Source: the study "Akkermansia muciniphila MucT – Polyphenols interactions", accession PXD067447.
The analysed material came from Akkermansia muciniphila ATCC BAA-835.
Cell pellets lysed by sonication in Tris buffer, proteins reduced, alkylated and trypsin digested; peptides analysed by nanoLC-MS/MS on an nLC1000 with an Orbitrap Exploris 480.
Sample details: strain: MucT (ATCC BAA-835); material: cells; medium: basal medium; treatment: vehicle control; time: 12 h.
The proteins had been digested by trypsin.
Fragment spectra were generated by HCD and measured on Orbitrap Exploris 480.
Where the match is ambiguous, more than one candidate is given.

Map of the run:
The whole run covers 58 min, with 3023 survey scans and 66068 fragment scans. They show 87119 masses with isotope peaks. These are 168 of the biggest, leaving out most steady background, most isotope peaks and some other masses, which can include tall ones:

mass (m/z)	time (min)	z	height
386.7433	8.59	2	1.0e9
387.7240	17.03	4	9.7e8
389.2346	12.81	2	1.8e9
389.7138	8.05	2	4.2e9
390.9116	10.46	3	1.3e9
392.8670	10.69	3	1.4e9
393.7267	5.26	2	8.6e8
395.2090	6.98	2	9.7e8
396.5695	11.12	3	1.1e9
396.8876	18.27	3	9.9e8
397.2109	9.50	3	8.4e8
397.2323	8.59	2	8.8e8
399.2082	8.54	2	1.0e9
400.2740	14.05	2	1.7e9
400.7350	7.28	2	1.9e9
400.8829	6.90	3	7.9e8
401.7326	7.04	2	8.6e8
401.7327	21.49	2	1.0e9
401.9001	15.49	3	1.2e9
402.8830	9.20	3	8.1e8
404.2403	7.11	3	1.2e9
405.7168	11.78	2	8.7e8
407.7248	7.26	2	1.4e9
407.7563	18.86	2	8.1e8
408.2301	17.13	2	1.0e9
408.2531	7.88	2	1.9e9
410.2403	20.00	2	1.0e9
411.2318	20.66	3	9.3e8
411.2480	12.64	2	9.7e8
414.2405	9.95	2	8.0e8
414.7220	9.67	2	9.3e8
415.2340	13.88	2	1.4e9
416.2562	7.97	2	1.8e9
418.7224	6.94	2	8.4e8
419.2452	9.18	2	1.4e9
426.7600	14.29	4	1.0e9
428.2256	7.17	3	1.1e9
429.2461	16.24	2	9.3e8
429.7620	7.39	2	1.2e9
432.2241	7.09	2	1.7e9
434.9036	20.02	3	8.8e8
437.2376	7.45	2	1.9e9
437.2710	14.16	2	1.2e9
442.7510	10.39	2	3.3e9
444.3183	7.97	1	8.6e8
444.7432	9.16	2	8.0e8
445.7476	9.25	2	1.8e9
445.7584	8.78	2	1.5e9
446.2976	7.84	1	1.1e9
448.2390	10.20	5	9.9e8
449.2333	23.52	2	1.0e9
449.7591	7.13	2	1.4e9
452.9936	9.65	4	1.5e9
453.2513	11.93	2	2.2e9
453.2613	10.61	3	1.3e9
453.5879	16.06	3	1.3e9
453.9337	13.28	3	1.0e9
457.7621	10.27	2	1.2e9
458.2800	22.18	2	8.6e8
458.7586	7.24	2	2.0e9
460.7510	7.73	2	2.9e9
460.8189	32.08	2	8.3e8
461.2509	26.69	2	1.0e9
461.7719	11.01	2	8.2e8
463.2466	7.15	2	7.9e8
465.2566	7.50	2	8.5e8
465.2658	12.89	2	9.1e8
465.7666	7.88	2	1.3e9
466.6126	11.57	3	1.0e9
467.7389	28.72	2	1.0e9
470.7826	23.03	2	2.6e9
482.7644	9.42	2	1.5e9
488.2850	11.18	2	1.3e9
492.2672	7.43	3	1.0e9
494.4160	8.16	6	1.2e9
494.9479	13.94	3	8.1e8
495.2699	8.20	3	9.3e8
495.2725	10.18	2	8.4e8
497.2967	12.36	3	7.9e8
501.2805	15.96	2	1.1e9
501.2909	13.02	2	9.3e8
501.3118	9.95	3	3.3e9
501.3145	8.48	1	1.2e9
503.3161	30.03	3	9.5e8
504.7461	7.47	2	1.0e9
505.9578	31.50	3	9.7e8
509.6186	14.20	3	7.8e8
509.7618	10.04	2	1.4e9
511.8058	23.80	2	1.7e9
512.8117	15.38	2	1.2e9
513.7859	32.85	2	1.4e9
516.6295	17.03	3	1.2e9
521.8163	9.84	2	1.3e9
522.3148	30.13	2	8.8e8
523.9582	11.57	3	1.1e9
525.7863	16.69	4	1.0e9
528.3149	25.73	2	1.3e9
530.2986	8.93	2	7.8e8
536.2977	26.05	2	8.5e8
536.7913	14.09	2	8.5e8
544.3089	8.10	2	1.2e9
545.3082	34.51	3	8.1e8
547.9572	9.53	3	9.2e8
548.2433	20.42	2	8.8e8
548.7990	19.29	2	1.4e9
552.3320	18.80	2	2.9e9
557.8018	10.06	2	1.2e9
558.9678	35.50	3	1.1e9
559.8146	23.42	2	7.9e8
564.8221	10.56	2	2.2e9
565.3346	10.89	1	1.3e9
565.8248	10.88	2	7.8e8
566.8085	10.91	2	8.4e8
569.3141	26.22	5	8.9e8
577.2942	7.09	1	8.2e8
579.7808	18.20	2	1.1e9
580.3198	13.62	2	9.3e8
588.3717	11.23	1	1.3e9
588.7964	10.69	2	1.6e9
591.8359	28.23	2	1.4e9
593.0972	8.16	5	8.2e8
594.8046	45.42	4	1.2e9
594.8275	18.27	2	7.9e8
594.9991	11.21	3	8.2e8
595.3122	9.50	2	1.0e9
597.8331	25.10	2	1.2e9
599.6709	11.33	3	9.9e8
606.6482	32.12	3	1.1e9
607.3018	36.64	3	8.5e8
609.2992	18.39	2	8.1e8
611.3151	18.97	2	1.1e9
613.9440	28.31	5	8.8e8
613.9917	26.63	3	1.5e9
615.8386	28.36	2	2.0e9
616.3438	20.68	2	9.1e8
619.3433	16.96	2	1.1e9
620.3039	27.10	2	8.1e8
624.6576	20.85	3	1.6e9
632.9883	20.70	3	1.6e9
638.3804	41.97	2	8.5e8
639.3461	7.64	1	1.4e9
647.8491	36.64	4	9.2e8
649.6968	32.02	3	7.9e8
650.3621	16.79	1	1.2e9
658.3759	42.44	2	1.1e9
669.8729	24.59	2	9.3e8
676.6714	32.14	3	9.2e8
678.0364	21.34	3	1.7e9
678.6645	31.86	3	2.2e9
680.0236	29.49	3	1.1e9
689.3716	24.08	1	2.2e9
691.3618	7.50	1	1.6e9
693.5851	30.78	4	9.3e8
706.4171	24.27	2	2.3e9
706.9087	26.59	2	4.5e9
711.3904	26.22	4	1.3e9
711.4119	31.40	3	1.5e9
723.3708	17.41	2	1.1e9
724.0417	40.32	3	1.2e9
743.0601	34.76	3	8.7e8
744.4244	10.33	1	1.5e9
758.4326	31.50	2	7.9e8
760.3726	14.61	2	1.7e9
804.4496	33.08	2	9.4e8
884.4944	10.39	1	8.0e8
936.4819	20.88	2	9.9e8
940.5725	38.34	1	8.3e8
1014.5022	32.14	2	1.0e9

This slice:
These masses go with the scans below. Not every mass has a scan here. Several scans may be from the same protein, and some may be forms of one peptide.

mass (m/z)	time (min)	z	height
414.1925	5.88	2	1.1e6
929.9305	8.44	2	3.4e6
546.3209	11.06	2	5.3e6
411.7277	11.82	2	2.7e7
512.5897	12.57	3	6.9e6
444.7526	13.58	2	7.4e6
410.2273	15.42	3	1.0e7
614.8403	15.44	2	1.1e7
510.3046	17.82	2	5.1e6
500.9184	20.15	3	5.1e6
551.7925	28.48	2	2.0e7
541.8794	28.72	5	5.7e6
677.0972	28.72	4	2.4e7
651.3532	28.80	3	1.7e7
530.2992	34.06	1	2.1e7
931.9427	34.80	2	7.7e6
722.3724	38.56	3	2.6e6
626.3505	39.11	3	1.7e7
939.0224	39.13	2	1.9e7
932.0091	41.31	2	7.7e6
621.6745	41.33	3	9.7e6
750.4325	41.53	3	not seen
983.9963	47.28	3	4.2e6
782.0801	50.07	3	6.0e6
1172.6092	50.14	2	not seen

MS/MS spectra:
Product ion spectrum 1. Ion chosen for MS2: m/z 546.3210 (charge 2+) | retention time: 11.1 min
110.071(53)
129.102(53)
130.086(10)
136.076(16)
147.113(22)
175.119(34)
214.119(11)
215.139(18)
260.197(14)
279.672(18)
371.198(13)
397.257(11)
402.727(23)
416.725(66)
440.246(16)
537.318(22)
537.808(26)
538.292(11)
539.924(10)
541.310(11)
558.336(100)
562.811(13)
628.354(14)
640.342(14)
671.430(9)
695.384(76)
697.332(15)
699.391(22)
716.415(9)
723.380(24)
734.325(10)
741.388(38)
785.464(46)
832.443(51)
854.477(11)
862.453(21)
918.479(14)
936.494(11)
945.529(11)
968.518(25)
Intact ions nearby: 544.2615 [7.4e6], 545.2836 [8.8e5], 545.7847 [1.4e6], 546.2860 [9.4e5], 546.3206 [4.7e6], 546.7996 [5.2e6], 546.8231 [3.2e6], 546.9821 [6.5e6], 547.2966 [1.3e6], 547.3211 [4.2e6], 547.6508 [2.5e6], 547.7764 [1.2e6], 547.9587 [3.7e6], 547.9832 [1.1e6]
Leading candidate: RPNIVDHIK (about even, 55%) / none of these (about even, 45%)
Protein: Carbamoyl phosphate synthase large chain (carB, B2URJ1), if the peptide is right
Marked peaks:
  147.11 y1
  260.20 y2
  397.26 y3
  695.38 b6
  832.44 b7
  416.73 b7 2+
  945.53 b8
  129.10 y1-H2O
  130.09 y1-NH3
  537.32 precursor-H2O 2+
  537.81 precursor-NH3 2+
  110.07 immonium H

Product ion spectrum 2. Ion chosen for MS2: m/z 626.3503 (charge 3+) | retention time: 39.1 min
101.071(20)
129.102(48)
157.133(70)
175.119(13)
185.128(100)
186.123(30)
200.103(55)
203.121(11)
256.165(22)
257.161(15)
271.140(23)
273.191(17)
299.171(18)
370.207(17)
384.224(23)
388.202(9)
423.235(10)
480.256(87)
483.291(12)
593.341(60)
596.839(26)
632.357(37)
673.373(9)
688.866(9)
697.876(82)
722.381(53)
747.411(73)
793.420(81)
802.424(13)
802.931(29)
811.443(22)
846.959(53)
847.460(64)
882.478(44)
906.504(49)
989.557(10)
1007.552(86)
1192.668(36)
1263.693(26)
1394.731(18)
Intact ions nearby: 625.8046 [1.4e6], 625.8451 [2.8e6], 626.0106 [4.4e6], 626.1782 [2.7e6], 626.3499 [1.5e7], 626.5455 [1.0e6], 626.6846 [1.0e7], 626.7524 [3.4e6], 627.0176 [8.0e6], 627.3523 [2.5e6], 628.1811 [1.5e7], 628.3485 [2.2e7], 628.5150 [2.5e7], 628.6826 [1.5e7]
Leading candidate: LAAQVMAGKTLAELGFTR (almost certain, 99%)
Protein: Carbamoyl phosphate synthase large chain (carB, B2URJ1)
Marked peaks:
  175.12 y1
  423.24 y3
  480.26 y4
  593.34 y5
  722.38 y6
  793.42 y7
  906.50 y8
  1007.55 y9
  1192.67 y11
  596.84 y11 2+
  632.36 y12 2+
  697.88 y13 2+
  747.41 y14 2+
  811.44 y15 2+
  846.96 y16 2+
  882.48 y17 2+
  185.13 b2
  256.17 b3
  384.22 b4
  483.29 b5
  688.87 y13-H2O 2+
  802.93 y15-NH3 2+
  157.13 a2
  186.12 int(GK)
  200.10 int(AQ)
  257.16 int(AGK)
  271.14 int(AAQ)
  299.17 int(AQV)
  370.21 int(AAQV)
  388.20 int(MAGK)
  101.07 immonium Q
  847.46 y16 2+ iso1

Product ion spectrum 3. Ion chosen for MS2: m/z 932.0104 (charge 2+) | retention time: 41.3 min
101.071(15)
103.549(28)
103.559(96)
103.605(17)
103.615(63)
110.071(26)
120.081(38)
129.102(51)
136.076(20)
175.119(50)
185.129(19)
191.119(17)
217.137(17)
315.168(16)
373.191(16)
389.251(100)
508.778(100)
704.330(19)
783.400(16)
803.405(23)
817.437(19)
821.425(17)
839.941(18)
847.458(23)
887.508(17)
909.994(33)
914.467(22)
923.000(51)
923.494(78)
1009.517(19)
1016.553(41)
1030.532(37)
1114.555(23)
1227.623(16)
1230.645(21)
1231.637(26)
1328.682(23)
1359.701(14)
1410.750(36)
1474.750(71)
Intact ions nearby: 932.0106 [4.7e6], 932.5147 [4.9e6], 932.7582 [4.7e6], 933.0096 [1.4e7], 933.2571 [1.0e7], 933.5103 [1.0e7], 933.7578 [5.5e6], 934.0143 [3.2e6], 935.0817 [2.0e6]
Leading candidate: LAIGYTLDELRNDITR (highly likely, 90%)
Protein: Carbamoyl phosphate synthase large chain (carB, B2URJ1)
Marked peaks:
  175.12 y1
  389.25 y3
  887.51 y7
  1016.55 y8
  508.78 y8 2+
  783.40 y13 2+
  839.94 y14 2+
  185.13 b2
  847.46 b8
  1474.75 b13
  1114.56 y9-NH3
  1227.62 y10-NH3
  1328.68 y11-NH3
  923.00 precursor-H2O 2+
  923.49 precursor-NH3 2+
  136.08 immonium Y

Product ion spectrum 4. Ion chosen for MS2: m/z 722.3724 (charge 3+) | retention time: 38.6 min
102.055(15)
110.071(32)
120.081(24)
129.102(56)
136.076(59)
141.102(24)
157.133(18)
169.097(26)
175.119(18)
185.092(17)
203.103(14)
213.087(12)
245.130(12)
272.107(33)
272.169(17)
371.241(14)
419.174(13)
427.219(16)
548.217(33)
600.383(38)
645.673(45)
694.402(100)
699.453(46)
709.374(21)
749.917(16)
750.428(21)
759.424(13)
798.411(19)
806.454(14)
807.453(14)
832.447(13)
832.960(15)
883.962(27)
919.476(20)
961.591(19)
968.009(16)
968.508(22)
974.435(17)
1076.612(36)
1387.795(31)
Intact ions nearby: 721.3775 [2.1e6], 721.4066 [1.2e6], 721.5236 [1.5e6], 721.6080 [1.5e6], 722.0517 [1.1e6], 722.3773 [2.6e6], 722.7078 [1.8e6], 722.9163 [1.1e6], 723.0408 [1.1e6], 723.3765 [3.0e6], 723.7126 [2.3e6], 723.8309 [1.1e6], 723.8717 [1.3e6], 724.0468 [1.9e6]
Leading candidate: ETPACFEPTIDYVVTKVPR (almost certain, 99%)
Protein: Carbamoyl phosphate synthase large chain (carB, B2URJ1)
Marked peaks:
  175.12 y1
  272.17 y2
  371.24 y3
  600.38 y5
  699.45 y6
  961.59 y8
  1076.61 y9
  1387.80 y12
  694.40 y12 2+
  883.96 y15 2+
  919.48 y16 2+
  968.01 y17 2+
  645.67 y17 3+
  749.92 y13-H2O 2+
  213.09 b2-H2O
  102.06 a1
  203.10 a2
  141.10 int(PA-CO)
  169.10 int(PA)
  272.11 int(PAC)
  419.17 int(PACF)
  427.22 int(PTID)
  548.22 int(PACFE)
  120.08 immonium F
  136.08 immonium Y
  968.51 y17 2+ iso1

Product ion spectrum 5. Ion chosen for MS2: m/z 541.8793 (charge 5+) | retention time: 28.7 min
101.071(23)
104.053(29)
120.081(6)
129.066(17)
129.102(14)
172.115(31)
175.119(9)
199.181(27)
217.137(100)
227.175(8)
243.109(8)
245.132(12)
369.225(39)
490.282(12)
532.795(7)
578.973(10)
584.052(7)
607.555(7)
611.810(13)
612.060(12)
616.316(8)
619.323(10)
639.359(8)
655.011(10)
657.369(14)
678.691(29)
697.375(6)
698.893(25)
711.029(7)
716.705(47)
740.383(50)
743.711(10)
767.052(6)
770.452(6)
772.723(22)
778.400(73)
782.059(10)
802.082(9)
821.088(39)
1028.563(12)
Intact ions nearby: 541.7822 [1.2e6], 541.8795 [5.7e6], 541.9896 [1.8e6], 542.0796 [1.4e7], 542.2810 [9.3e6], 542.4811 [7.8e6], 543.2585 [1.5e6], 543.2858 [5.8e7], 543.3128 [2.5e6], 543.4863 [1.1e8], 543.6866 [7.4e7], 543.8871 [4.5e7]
Leading candidate: MIGANANAIDRGEDRNLFKEAMLR (almost certain, 99%)
Protein: Carbamoyl phosphate synthase large chain (carB, B2URJ1)
Marked peaks:
  175.12 y1
  490.28 y4
  619.32 y5
  639.36 y10 2+
  578.97 y14 3+
  655.01 y16 3+
  678.69 y17 3+
  716.71 y18 3+
  740.38 y19 3+
  778.40 y20 3+
  802.08 y21 3+
  821.09 y22 3+
  245.13 b2
  217.14 a2
  101.07 int(GA-CO)
  129.07 int(GA)
  243.11 int(GAN)
  104.05 immonium M
  120.08 immonium F

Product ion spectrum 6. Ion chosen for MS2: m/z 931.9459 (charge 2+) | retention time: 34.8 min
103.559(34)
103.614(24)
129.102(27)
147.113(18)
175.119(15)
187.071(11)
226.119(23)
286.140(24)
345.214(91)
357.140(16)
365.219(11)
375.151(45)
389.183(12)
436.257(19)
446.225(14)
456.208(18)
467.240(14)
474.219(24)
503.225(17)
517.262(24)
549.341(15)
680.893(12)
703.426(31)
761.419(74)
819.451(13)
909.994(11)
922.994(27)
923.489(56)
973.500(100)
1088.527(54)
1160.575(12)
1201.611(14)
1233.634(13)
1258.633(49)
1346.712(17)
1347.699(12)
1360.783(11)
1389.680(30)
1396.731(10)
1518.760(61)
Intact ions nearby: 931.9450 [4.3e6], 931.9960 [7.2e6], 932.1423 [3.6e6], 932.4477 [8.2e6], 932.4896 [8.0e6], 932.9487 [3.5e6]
Leading candidate: STGEVMGIDPDPDIAFAK (almost certain, 99%)
Protein: Carbamoyl phosphate synthase large chain (carB, B2URJ1)
Marked peaks:
  147.11 y1
  365.22 y3
  436.26 y4
  549.34 y5
  761.42 y7
  973.50 y9
  1088.53 y10
  1201.61 y11
  1258.63 y12
  1389.68 y13
  375.15 b4
  474.22 b5
  129.10 y1-H2O
  357.14 b4-H2O
  456.21 b5-H2O
  446.23 a5
  187.07 int(GE)
  286.14 int(GEV)
Probably co-isolated: YFRPAEVEQLLGDPTK/2 at m/z 931.99, with y3 345.21, b3 467.24, y5 517.26, b10 1233.63, b11 1346.71, y13 1396.73, b13 1518.76

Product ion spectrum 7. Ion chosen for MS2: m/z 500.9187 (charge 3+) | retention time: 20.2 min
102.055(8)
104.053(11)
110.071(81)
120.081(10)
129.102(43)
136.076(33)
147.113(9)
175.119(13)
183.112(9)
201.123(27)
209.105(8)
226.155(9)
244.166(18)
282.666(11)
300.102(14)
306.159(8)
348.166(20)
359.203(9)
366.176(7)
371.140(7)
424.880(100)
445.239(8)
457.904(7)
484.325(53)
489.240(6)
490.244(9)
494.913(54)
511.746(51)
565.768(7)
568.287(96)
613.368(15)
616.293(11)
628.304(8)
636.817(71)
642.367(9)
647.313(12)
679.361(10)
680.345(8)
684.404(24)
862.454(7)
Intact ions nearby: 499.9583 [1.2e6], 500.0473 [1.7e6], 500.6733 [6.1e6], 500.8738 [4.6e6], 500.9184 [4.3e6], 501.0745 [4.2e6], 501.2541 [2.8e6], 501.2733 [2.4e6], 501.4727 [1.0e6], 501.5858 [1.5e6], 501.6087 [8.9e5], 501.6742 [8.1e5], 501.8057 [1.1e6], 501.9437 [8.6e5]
Leading candidate: EVHINRDFMSPR (almost certain, 99%)
Protein: N-acetylmuramoyl-L-alanine amidase (Amuc_1211, B2URF1)
Marked peaks:
  175.12 y1
  359.20 y3
  490.24 y4
  511.75 y8 2+
  568.29 y9 2+
  636.82 y10 2+
  424.88 y10 3+
  457.90 y11 3+
  366.18 b3
  628.30 y10-NH3 2+
  348.17 b3-H2O
  102.06 a1
  201.12 a2
  494.91 precursor-H2O 3+
  104.05 immonium M
  110.07 immonium H
  120.08 immonium F

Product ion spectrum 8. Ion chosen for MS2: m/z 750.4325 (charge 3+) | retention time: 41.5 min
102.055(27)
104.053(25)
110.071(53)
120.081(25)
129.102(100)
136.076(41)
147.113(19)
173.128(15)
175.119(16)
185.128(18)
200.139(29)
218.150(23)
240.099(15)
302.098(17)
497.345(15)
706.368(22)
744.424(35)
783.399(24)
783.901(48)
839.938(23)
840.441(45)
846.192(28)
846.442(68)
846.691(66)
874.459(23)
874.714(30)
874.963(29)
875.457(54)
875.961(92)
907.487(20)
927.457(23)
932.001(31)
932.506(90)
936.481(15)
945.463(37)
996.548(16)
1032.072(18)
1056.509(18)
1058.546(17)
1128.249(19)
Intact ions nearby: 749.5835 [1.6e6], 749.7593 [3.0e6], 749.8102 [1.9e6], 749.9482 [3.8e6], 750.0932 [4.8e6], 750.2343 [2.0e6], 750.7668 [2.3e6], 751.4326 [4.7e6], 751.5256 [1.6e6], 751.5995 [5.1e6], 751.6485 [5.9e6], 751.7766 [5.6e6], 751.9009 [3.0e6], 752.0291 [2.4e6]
Leading candidate: LAAKLAIGYTLDELRNDITR as its M+3 isotope (highly likely, 85%) / none of these (less likely, 15%)
Protein: Carbamoyl phosphate synthase large chain (carB, B2URJ1)
Marked peaks:
  175.12 y1
  783.40 y13 2+
  839.94 y14 2+
  875.46 y15 2+
  932.00 y16 2+
  185.13 b2
  497.35 b5
  102.06 immonium E
  136.08 immonium Y
  783.90 y13 2+ iso1
  840.44 y14 2+ iso1
  875.96 y15 2+ iso1
  932.51 y16 2+ iso1

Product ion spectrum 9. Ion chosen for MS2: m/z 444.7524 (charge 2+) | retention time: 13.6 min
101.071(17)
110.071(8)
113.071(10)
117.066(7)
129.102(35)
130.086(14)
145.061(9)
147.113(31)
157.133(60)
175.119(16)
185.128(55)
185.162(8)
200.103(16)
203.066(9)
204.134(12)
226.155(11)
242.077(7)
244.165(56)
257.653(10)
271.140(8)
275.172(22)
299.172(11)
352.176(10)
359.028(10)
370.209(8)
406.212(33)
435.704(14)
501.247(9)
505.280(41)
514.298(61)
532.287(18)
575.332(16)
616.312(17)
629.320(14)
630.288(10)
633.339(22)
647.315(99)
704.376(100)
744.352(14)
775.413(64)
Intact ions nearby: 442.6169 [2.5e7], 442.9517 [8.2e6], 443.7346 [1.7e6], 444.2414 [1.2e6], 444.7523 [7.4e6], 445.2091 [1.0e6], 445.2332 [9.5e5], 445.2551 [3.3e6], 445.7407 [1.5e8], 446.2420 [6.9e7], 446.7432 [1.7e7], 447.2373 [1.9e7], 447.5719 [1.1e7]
Leading candidate: LAAQVMAGK (almost certain, 99%)
Protein: Carbamoyl phosphate synthase large chain (carB, B2URJ1)
Marked peaks:
  147.11 y1
  204.13 y2
  275.17 y3
  406.21 y4
  505.28 y5
  633.34 y6
  704.38 y7
  775.41 y8
  185.13 b2
  129.10 y1-H2O
  130.09 y1-NH3
  616.31 y6-NH3
  157.13 a2
  200.10 int(AQ)
  271.14 int(AAQ)
  299.17 int(AQV)
  370.21 int(AAQV)
  101.07 immonium Q

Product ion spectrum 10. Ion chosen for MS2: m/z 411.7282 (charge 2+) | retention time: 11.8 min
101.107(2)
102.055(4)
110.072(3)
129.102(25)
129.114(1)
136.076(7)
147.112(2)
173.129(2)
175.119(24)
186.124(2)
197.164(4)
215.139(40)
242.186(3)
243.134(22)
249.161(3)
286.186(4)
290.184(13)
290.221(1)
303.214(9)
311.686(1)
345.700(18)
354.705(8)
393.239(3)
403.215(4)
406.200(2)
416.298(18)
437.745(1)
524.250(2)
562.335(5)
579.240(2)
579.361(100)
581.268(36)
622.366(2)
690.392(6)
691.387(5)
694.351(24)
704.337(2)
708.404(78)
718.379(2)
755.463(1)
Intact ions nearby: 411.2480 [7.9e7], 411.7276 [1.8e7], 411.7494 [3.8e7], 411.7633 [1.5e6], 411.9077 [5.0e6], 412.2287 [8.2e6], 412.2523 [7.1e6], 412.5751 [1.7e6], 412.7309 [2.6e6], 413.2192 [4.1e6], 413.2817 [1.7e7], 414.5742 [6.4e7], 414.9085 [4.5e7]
Leading candidate: KLGFSDR (more likely than not, 70%) / none of these (less likely, 30%)
Protein: Carbamoyl phosphate synthase large chain (carB, B2URJ1), if the peptide is right
Marked peaks:
  175.12 y1
  524.25 y4
  581.27 y5
  694.35 y6
  242.19 b2
  101.11 a1
  403.22 precursor-NH3 2+
  129.11 immonium R

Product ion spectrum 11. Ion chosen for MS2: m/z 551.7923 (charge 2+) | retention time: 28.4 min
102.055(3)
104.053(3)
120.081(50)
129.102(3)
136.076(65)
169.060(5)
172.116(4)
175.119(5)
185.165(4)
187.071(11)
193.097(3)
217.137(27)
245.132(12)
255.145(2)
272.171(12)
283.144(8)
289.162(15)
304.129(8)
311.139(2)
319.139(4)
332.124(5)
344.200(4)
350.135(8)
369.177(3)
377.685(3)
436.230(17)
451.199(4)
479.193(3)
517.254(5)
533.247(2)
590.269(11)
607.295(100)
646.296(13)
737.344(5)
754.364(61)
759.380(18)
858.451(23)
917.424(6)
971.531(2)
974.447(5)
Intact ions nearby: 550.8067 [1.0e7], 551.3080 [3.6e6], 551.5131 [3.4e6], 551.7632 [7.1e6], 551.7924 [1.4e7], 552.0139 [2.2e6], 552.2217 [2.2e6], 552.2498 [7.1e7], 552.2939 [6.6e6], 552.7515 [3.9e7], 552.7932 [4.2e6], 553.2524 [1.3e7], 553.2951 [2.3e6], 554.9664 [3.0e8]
Leading candidate: MIVIEMNPR (almost certain, 99%)
Protein: Carbamoyl phosphate synthase large chain (carB, B2URJ1)
Marked peaks:
  175.12 y1
  272.17 y2
  517.25 y4
  646.30 y5
  759.38 y6
  858.45 y7
  971.53 y8
  245.13 b2
  344.20 b3
  255.15 y2-NH3
  217.14 a2
  102.06 immonium E
  104.05 immonium M
Probably co-isolated: EGYFGNFGGR/2 at m/z 552.25, with b2 187.07, y3 289.16, b3 350.14, y4 436.23, y6 607.30, y7 754.36, y8 917.42, y9 974.45

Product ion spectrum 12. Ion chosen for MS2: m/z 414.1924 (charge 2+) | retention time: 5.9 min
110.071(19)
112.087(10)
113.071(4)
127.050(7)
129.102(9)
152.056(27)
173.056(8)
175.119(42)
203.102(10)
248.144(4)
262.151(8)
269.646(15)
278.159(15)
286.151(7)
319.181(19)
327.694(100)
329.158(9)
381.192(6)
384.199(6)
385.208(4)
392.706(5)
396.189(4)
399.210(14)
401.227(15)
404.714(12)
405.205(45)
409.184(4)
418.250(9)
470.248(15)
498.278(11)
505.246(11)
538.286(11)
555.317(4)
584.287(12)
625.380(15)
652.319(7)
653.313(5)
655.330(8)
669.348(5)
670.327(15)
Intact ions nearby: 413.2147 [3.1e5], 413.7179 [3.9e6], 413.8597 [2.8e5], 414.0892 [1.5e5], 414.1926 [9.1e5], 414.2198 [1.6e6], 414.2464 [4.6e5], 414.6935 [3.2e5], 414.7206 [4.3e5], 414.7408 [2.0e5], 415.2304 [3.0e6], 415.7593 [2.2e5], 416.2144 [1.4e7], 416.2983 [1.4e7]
Leading candidate: GDANAHSR (almost certain, 99%)
Protein: a variant or close relative of N-acetylmuramoyl-L-alanine amidase (Amuc_1211, B2URF1)
Marked peaks:
  175.12 y1
  262.15 y2
  399.21 y3
  470.25 y4
  584.29 y5
  655.33 y6
  173.06 b2
  110.07 immonium H
  112.09 immonium R-NH3
Probably co-isolated: RGDVHSR/2 at m/z 413.72, with b3 329.16, y4 498.28, b6 652.32, y6 670.33

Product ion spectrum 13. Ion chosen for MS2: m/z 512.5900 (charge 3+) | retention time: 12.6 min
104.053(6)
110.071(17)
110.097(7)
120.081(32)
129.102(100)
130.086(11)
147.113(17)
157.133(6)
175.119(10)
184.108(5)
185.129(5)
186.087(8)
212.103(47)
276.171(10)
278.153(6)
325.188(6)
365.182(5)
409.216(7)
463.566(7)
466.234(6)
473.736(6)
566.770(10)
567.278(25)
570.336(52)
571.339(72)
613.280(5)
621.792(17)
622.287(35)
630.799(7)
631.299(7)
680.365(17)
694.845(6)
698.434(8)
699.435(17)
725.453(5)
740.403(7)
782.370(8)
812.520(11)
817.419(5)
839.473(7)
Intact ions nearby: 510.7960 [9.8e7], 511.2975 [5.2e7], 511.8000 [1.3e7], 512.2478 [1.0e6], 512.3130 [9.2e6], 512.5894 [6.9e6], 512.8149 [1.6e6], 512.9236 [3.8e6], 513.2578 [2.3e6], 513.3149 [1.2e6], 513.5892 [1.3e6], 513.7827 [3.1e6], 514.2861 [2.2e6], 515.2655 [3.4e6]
Leading candidate: FKQADEHLTTSMK (almost certain, 99%)
Protein: Carbamoyl phosphate synthase large chain (carB, B2URJ1)
Marked peaks:
  147.11 y1
  278.15 y2
  365.18 y3
  466.23 y4
  567.28 y5
  680.37 y6
  817.42 y7
  409.22 y7 2+
  473.74 y8 2+
  566.77 y10 2+
  630.80 y11 2+
  694.85 y12 2+
  463.57 y12 3+
  276.17 b2
  129.10 y1-H2O
  130.09 y1-NH3
  621.79 y11-H2O 2+
  622.29 y11-NH3 2+
  104.05 immonium M
  110.07 immonium H
  120.08 immonium F
  631.30 y11 2+ iso1

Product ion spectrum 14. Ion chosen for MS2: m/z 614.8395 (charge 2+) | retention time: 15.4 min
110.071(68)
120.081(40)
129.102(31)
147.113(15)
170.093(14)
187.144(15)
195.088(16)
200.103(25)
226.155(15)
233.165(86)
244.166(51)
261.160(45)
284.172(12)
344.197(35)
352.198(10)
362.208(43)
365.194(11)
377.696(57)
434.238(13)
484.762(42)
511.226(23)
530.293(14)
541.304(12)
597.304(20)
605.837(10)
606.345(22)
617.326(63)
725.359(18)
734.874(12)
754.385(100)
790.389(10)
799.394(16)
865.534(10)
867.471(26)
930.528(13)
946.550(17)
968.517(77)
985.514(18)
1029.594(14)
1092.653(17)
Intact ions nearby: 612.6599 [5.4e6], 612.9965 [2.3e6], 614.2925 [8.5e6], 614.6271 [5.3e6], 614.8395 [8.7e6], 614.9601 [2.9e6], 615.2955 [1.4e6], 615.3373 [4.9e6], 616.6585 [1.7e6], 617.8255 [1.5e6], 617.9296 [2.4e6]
Leading candidate: FITIHSTANPK (almost certain, 99%)
Protein: N-acetylmuramoyl-L-alanine amidase (Amuc_1211, B2URF1)
Marked peaks:
  147.11 y1
  244.17 y2
  530.29 y5
  617.33 y6
  754.39 y7
  377.70 y7 2+
  867.47 y8
  434.24 y8 2+
  968.52 y9
  484.76 y9 2+
  541.30 y10 2+
  261.16 b2
  362.21 b3
  985.51 b9
  129.10 y1-H2O
  226.16 y2-H2O
  344.20 b3-H2O
  233.17 a2
  605.84 precursor-H2O 2+
  352.20 int(TIH)
  110.07 immonium H
  120.08 immonium F

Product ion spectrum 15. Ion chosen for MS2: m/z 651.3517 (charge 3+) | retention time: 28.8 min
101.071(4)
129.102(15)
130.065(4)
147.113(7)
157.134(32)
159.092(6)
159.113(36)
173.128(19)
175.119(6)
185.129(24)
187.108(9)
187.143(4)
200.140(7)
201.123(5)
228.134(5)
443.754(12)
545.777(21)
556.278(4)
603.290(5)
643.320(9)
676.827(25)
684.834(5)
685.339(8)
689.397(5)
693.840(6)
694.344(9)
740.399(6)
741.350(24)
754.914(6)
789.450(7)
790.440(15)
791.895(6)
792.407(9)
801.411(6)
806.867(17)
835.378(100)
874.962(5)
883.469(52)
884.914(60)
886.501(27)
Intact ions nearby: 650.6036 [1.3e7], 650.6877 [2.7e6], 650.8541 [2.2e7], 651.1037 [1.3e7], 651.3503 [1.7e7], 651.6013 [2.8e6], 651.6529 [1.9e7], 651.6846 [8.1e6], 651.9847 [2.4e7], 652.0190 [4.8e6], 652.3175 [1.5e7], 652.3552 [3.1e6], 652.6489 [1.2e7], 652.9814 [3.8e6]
Leading candidate: SVGEAMAIGRTFKESLQK (highly likely, 90%)
Protein: Carbamoyl phosphate synthase large chain (carB, B2URJ1)
Marked peaks:
  147.11 y1
  689.40 y12 2+
  754.91 y13 2+
  790.44 y14 2+
  883.47 y16 2+
  187.11 b2
  129.10 y1-H2O
  874.96 y16-NH3 2+
  159.11 a2
  101.07 immonium Q

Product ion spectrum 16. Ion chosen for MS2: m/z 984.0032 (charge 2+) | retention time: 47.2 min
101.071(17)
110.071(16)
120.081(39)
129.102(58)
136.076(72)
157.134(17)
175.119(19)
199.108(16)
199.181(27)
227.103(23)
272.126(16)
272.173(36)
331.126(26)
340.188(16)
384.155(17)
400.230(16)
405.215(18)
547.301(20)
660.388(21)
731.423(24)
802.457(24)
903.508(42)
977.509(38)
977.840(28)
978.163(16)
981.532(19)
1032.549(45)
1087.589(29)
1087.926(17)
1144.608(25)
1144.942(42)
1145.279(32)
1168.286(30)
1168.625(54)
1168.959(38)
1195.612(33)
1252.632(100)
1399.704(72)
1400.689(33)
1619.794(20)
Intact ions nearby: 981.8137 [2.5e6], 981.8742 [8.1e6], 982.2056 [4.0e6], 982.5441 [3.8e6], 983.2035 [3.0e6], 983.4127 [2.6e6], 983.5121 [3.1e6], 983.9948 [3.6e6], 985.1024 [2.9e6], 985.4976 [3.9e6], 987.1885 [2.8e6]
Leading candidate: no reliable match

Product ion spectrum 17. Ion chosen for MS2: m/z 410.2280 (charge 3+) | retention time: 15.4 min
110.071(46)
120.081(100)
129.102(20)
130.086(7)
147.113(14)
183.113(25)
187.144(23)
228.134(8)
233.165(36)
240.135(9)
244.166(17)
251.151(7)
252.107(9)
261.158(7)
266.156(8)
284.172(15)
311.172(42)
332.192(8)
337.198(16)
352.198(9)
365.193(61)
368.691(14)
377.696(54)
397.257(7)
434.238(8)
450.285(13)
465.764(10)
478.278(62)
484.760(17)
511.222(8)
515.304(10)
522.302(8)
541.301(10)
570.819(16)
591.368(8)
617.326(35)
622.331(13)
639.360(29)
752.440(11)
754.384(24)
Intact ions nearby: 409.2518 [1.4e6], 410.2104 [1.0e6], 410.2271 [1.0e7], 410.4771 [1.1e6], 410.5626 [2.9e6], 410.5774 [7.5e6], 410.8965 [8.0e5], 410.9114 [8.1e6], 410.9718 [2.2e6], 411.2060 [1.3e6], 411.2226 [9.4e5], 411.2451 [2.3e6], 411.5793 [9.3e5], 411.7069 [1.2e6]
Same neutral mass as scan 14, at another charge and at about the same time. Shared peaks include scan 14's y1, y2, y6, y7, y7 2+, y8 2+, y9 2+ and y10 2+.
Leading candidate: FITIHSTANPK (almost certain, 99%)
Protein: N-acetylmuramoyl-L-alanine amidase (Amuc_1211, B2URF1)
Marked peaks:
  147.11 y1
  244.17 y2
  617.33 y6
  754.38 y7
  377.70 y7 2+
  434.24 y8 2+
  484.76 y9 2+
  541.30 y10 2+
  261.16 b2
  129.10 y1-H2O
  130.09 y1-NH3
  368.69 y7-H2O 2+
  233.17 a2
  251.15 int(IH)
  352.20 int(TIH)
  110.07 immonium H
  120.08 immonium F
Probably co-isolated: HGGIIINQLHK/3 at m/z 410.58, with b3 252.11, y2 284.17, b4 365.19, y3 397.26, b5 478.28, y5 639.36, y6 752.44

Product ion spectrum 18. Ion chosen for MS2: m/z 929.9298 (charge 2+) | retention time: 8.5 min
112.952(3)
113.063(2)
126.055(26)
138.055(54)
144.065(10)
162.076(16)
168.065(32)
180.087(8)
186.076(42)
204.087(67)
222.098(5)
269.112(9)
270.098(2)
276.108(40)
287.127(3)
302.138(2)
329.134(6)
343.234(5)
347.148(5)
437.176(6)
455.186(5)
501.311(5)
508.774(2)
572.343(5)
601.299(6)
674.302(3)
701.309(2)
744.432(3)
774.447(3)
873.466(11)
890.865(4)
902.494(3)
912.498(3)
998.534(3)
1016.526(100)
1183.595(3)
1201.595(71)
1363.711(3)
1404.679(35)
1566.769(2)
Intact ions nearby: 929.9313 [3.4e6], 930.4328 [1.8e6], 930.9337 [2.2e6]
Leading candidate: none found

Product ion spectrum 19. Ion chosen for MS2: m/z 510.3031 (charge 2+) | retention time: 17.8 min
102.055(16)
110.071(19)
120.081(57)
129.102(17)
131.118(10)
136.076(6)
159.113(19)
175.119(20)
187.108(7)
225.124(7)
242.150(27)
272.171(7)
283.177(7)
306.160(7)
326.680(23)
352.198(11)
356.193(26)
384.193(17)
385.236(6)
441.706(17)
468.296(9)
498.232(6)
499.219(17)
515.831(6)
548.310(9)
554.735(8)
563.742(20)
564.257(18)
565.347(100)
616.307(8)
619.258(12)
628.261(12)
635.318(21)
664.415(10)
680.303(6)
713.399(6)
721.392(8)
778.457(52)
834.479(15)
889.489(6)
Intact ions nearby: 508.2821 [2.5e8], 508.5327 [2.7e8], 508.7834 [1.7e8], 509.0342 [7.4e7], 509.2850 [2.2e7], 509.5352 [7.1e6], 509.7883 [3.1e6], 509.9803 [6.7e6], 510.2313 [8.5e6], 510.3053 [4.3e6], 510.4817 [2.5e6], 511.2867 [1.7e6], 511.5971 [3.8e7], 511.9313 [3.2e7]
Leading candidate: IQNVPPVPR (almost certain, 99%)
Protein: N-acetylmuramoyl-L-alanine amidase (Amuc_1211, B2URF1)
Marked peaks:
  175.12 y1
  272.17 y2
  468.30 y4
  565.35 y5
  283.18 y5 2+
  664.42 y6
  778.46 y7
  242.15 b2
  356.19 b3
  889.49 y8-NH3
  225.12 b2-NH3

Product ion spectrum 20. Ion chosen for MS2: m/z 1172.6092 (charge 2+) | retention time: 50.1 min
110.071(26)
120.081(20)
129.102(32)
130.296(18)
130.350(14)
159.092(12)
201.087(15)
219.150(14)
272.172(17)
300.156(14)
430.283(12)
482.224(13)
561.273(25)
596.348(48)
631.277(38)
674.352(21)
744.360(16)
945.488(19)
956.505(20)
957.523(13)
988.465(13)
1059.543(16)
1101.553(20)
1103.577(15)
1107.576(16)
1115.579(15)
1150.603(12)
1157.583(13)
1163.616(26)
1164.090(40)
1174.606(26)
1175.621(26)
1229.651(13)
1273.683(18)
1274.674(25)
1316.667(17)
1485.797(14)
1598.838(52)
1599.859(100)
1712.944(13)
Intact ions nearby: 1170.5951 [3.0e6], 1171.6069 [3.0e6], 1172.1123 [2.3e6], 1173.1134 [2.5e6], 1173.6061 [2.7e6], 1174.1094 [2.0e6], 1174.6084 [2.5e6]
Leading candidate: EAVFPWGRFPGIDVVLGPEMK (about even, 60%) / none of these (about even, 40%)
Protein: Carbamoyl phosphate synthase large chain (carB, B2URJ1), if the peptide is right
Marked peaks:
  561.27 y5
  674.35 y6
  201.09 b2
  300.16 b3
  129.10 y1-H2O
  1163.62 precursor-H2O 2+
  1164.09 precursor-NH3 2+
  120.08 immonium F
  159.09 immonium W
Probably co-isolated: GGLLDGVEEFVKIQADEDGVVR/2 at m/z 1173.11, with y9 988.47, y10 1101.55, y11 1229.65, b14 1485.80

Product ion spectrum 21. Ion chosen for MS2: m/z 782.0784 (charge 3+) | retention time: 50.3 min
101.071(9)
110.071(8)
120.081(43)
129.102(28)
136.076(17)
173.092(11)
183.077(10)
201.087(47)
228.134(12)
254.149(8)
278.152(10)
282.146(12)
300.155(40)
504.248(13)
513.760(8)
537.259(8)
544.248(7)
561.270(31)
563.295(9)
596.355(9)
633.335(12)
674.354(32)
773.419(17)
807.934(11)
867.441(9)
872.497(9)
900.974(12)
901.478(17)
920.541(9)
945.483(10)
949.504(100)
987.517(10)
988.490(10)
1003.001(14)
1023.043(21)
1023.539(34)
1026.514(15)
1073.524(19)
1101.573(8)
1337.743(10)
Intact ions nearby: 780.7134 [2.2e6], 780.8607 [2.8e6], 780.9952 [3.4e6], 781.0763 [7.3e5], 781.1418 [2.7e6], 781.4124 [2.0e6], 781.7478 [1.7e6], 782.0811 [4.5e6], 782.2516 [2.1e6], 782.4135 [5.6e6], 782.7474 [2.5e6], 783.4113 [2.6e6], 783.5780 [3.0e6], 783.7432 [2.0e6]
Leading candidate: EAVFPWGRFPGIDVVLGPEMK (almost certain, 99%)
Protein: Carbamoyl phosphate synthase large chain (carB, B2URJ1)
Marked peaks:
  278.15 y2
  504.25 y4
  561.27 y5
  674.35 y6
  773.42 y7
  872.50 y8
  987.52 y9
  807.93 y15 2+
  900.97 y16 2+
  949.50 y17 2+
  1023.04 y18 2+
  201.09 b2
  300.16 b3
  129.10 y1-H2O
  544.25 y5-NH3
  183.08 b2-H2O
  282.15 b3-H2O
  1073.52 b9-NH3
  537.26 b9-NH3 2+
  173.09 a2
  120.08 immonium F
  901.48 y16 2+ iso1
  1023.54 y18 2+ iso1

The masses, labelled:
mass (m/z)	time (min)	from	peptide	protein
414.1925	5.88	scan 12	GDANAHSR	a variant or close relative of N-acetylmuramoyl-L-alanine amidase (B2URF1)
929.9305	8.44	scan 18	no label	-
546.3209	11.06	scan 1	RPNIVDHIK (uncertain)	carB, if the peptide is right
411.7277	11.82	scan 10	KLGFSDR (uncertain)	carB, if the peptide is right
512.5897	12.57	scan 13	FKQADEHLTTSMK	carB
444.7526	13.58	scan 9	LAAQVMAGK	carB
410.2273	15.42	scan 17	FITIHSTANPK	N-acetylmuramoyl-L-alanine amidase (B2URF1)
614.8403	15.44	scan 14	FITIHSTANPK	N-acetylmuramoyl-L-alanine amidase (B2URF1)
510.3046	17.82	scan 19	IQNVPPVPR	N-acetylmuramoyl-L-alanine amidase (B2URF1)
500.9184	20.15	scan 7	EVHINRDFMSPR	N-acetylmuramoyl-L-alanine amidase (B2URF1)
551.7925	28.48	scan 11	MIVIEMNPR	carB
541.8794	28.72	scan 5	MIGANANAIDRGEDRNLFKEAMLR	carB
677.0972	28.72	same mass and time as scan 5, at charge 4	MIGANANAIDRGEDRNLFKEAMLR	carB
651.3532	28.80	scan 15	SVGEAMAIGRTFKESLQK	carB
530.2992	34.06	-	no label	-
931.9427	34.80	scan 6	STGEVMGIDPDPDIAFAK	carB
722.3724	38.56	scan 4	ETPACFEPTIDYVVTKVPR	carB
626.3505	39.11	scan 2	LAAQVMAGKTLAELGFTR	carB
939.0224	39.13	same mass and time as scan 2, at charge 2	LAAQVMAGKTLAELGFTR	carB
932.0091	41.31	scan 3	LAIGYTLDELRNDITR	carB
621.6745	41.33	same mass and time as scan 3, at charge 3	LAIGYTLDELRNDITR	carB
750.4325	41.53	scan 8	LAAKLAIGYTLDELRNDITR as its M+3 isotope	carB
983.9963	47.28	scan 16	no label	-
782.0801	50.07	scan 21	EAVFPWGRFPGIDVVLGPEMK	carB
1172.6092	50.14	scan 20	EAVFPWGRFPGIDVVLGPEMK (uncertain)	carB, if the peptide is right

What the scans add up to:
- Scans 2, 3, 4, 5, 6, 8, 9, 11, 13, 15 and 21: 11 peptides of Carbamoyl phosphate synthase large chain (carB, B2URJ1). These scans cover residues 115-138, 296-304, 323-361, 367-397, 855-872 and 883-921 of its 1067 residues. Scans 1, 10 and 20 may belong here too.
- Scans 7, 12, 14, 17 and 19: 4 peptides of N-acetylmuramoyl-L-alanine amidase (Amuc_1211, B2URF1) or of its close relatives.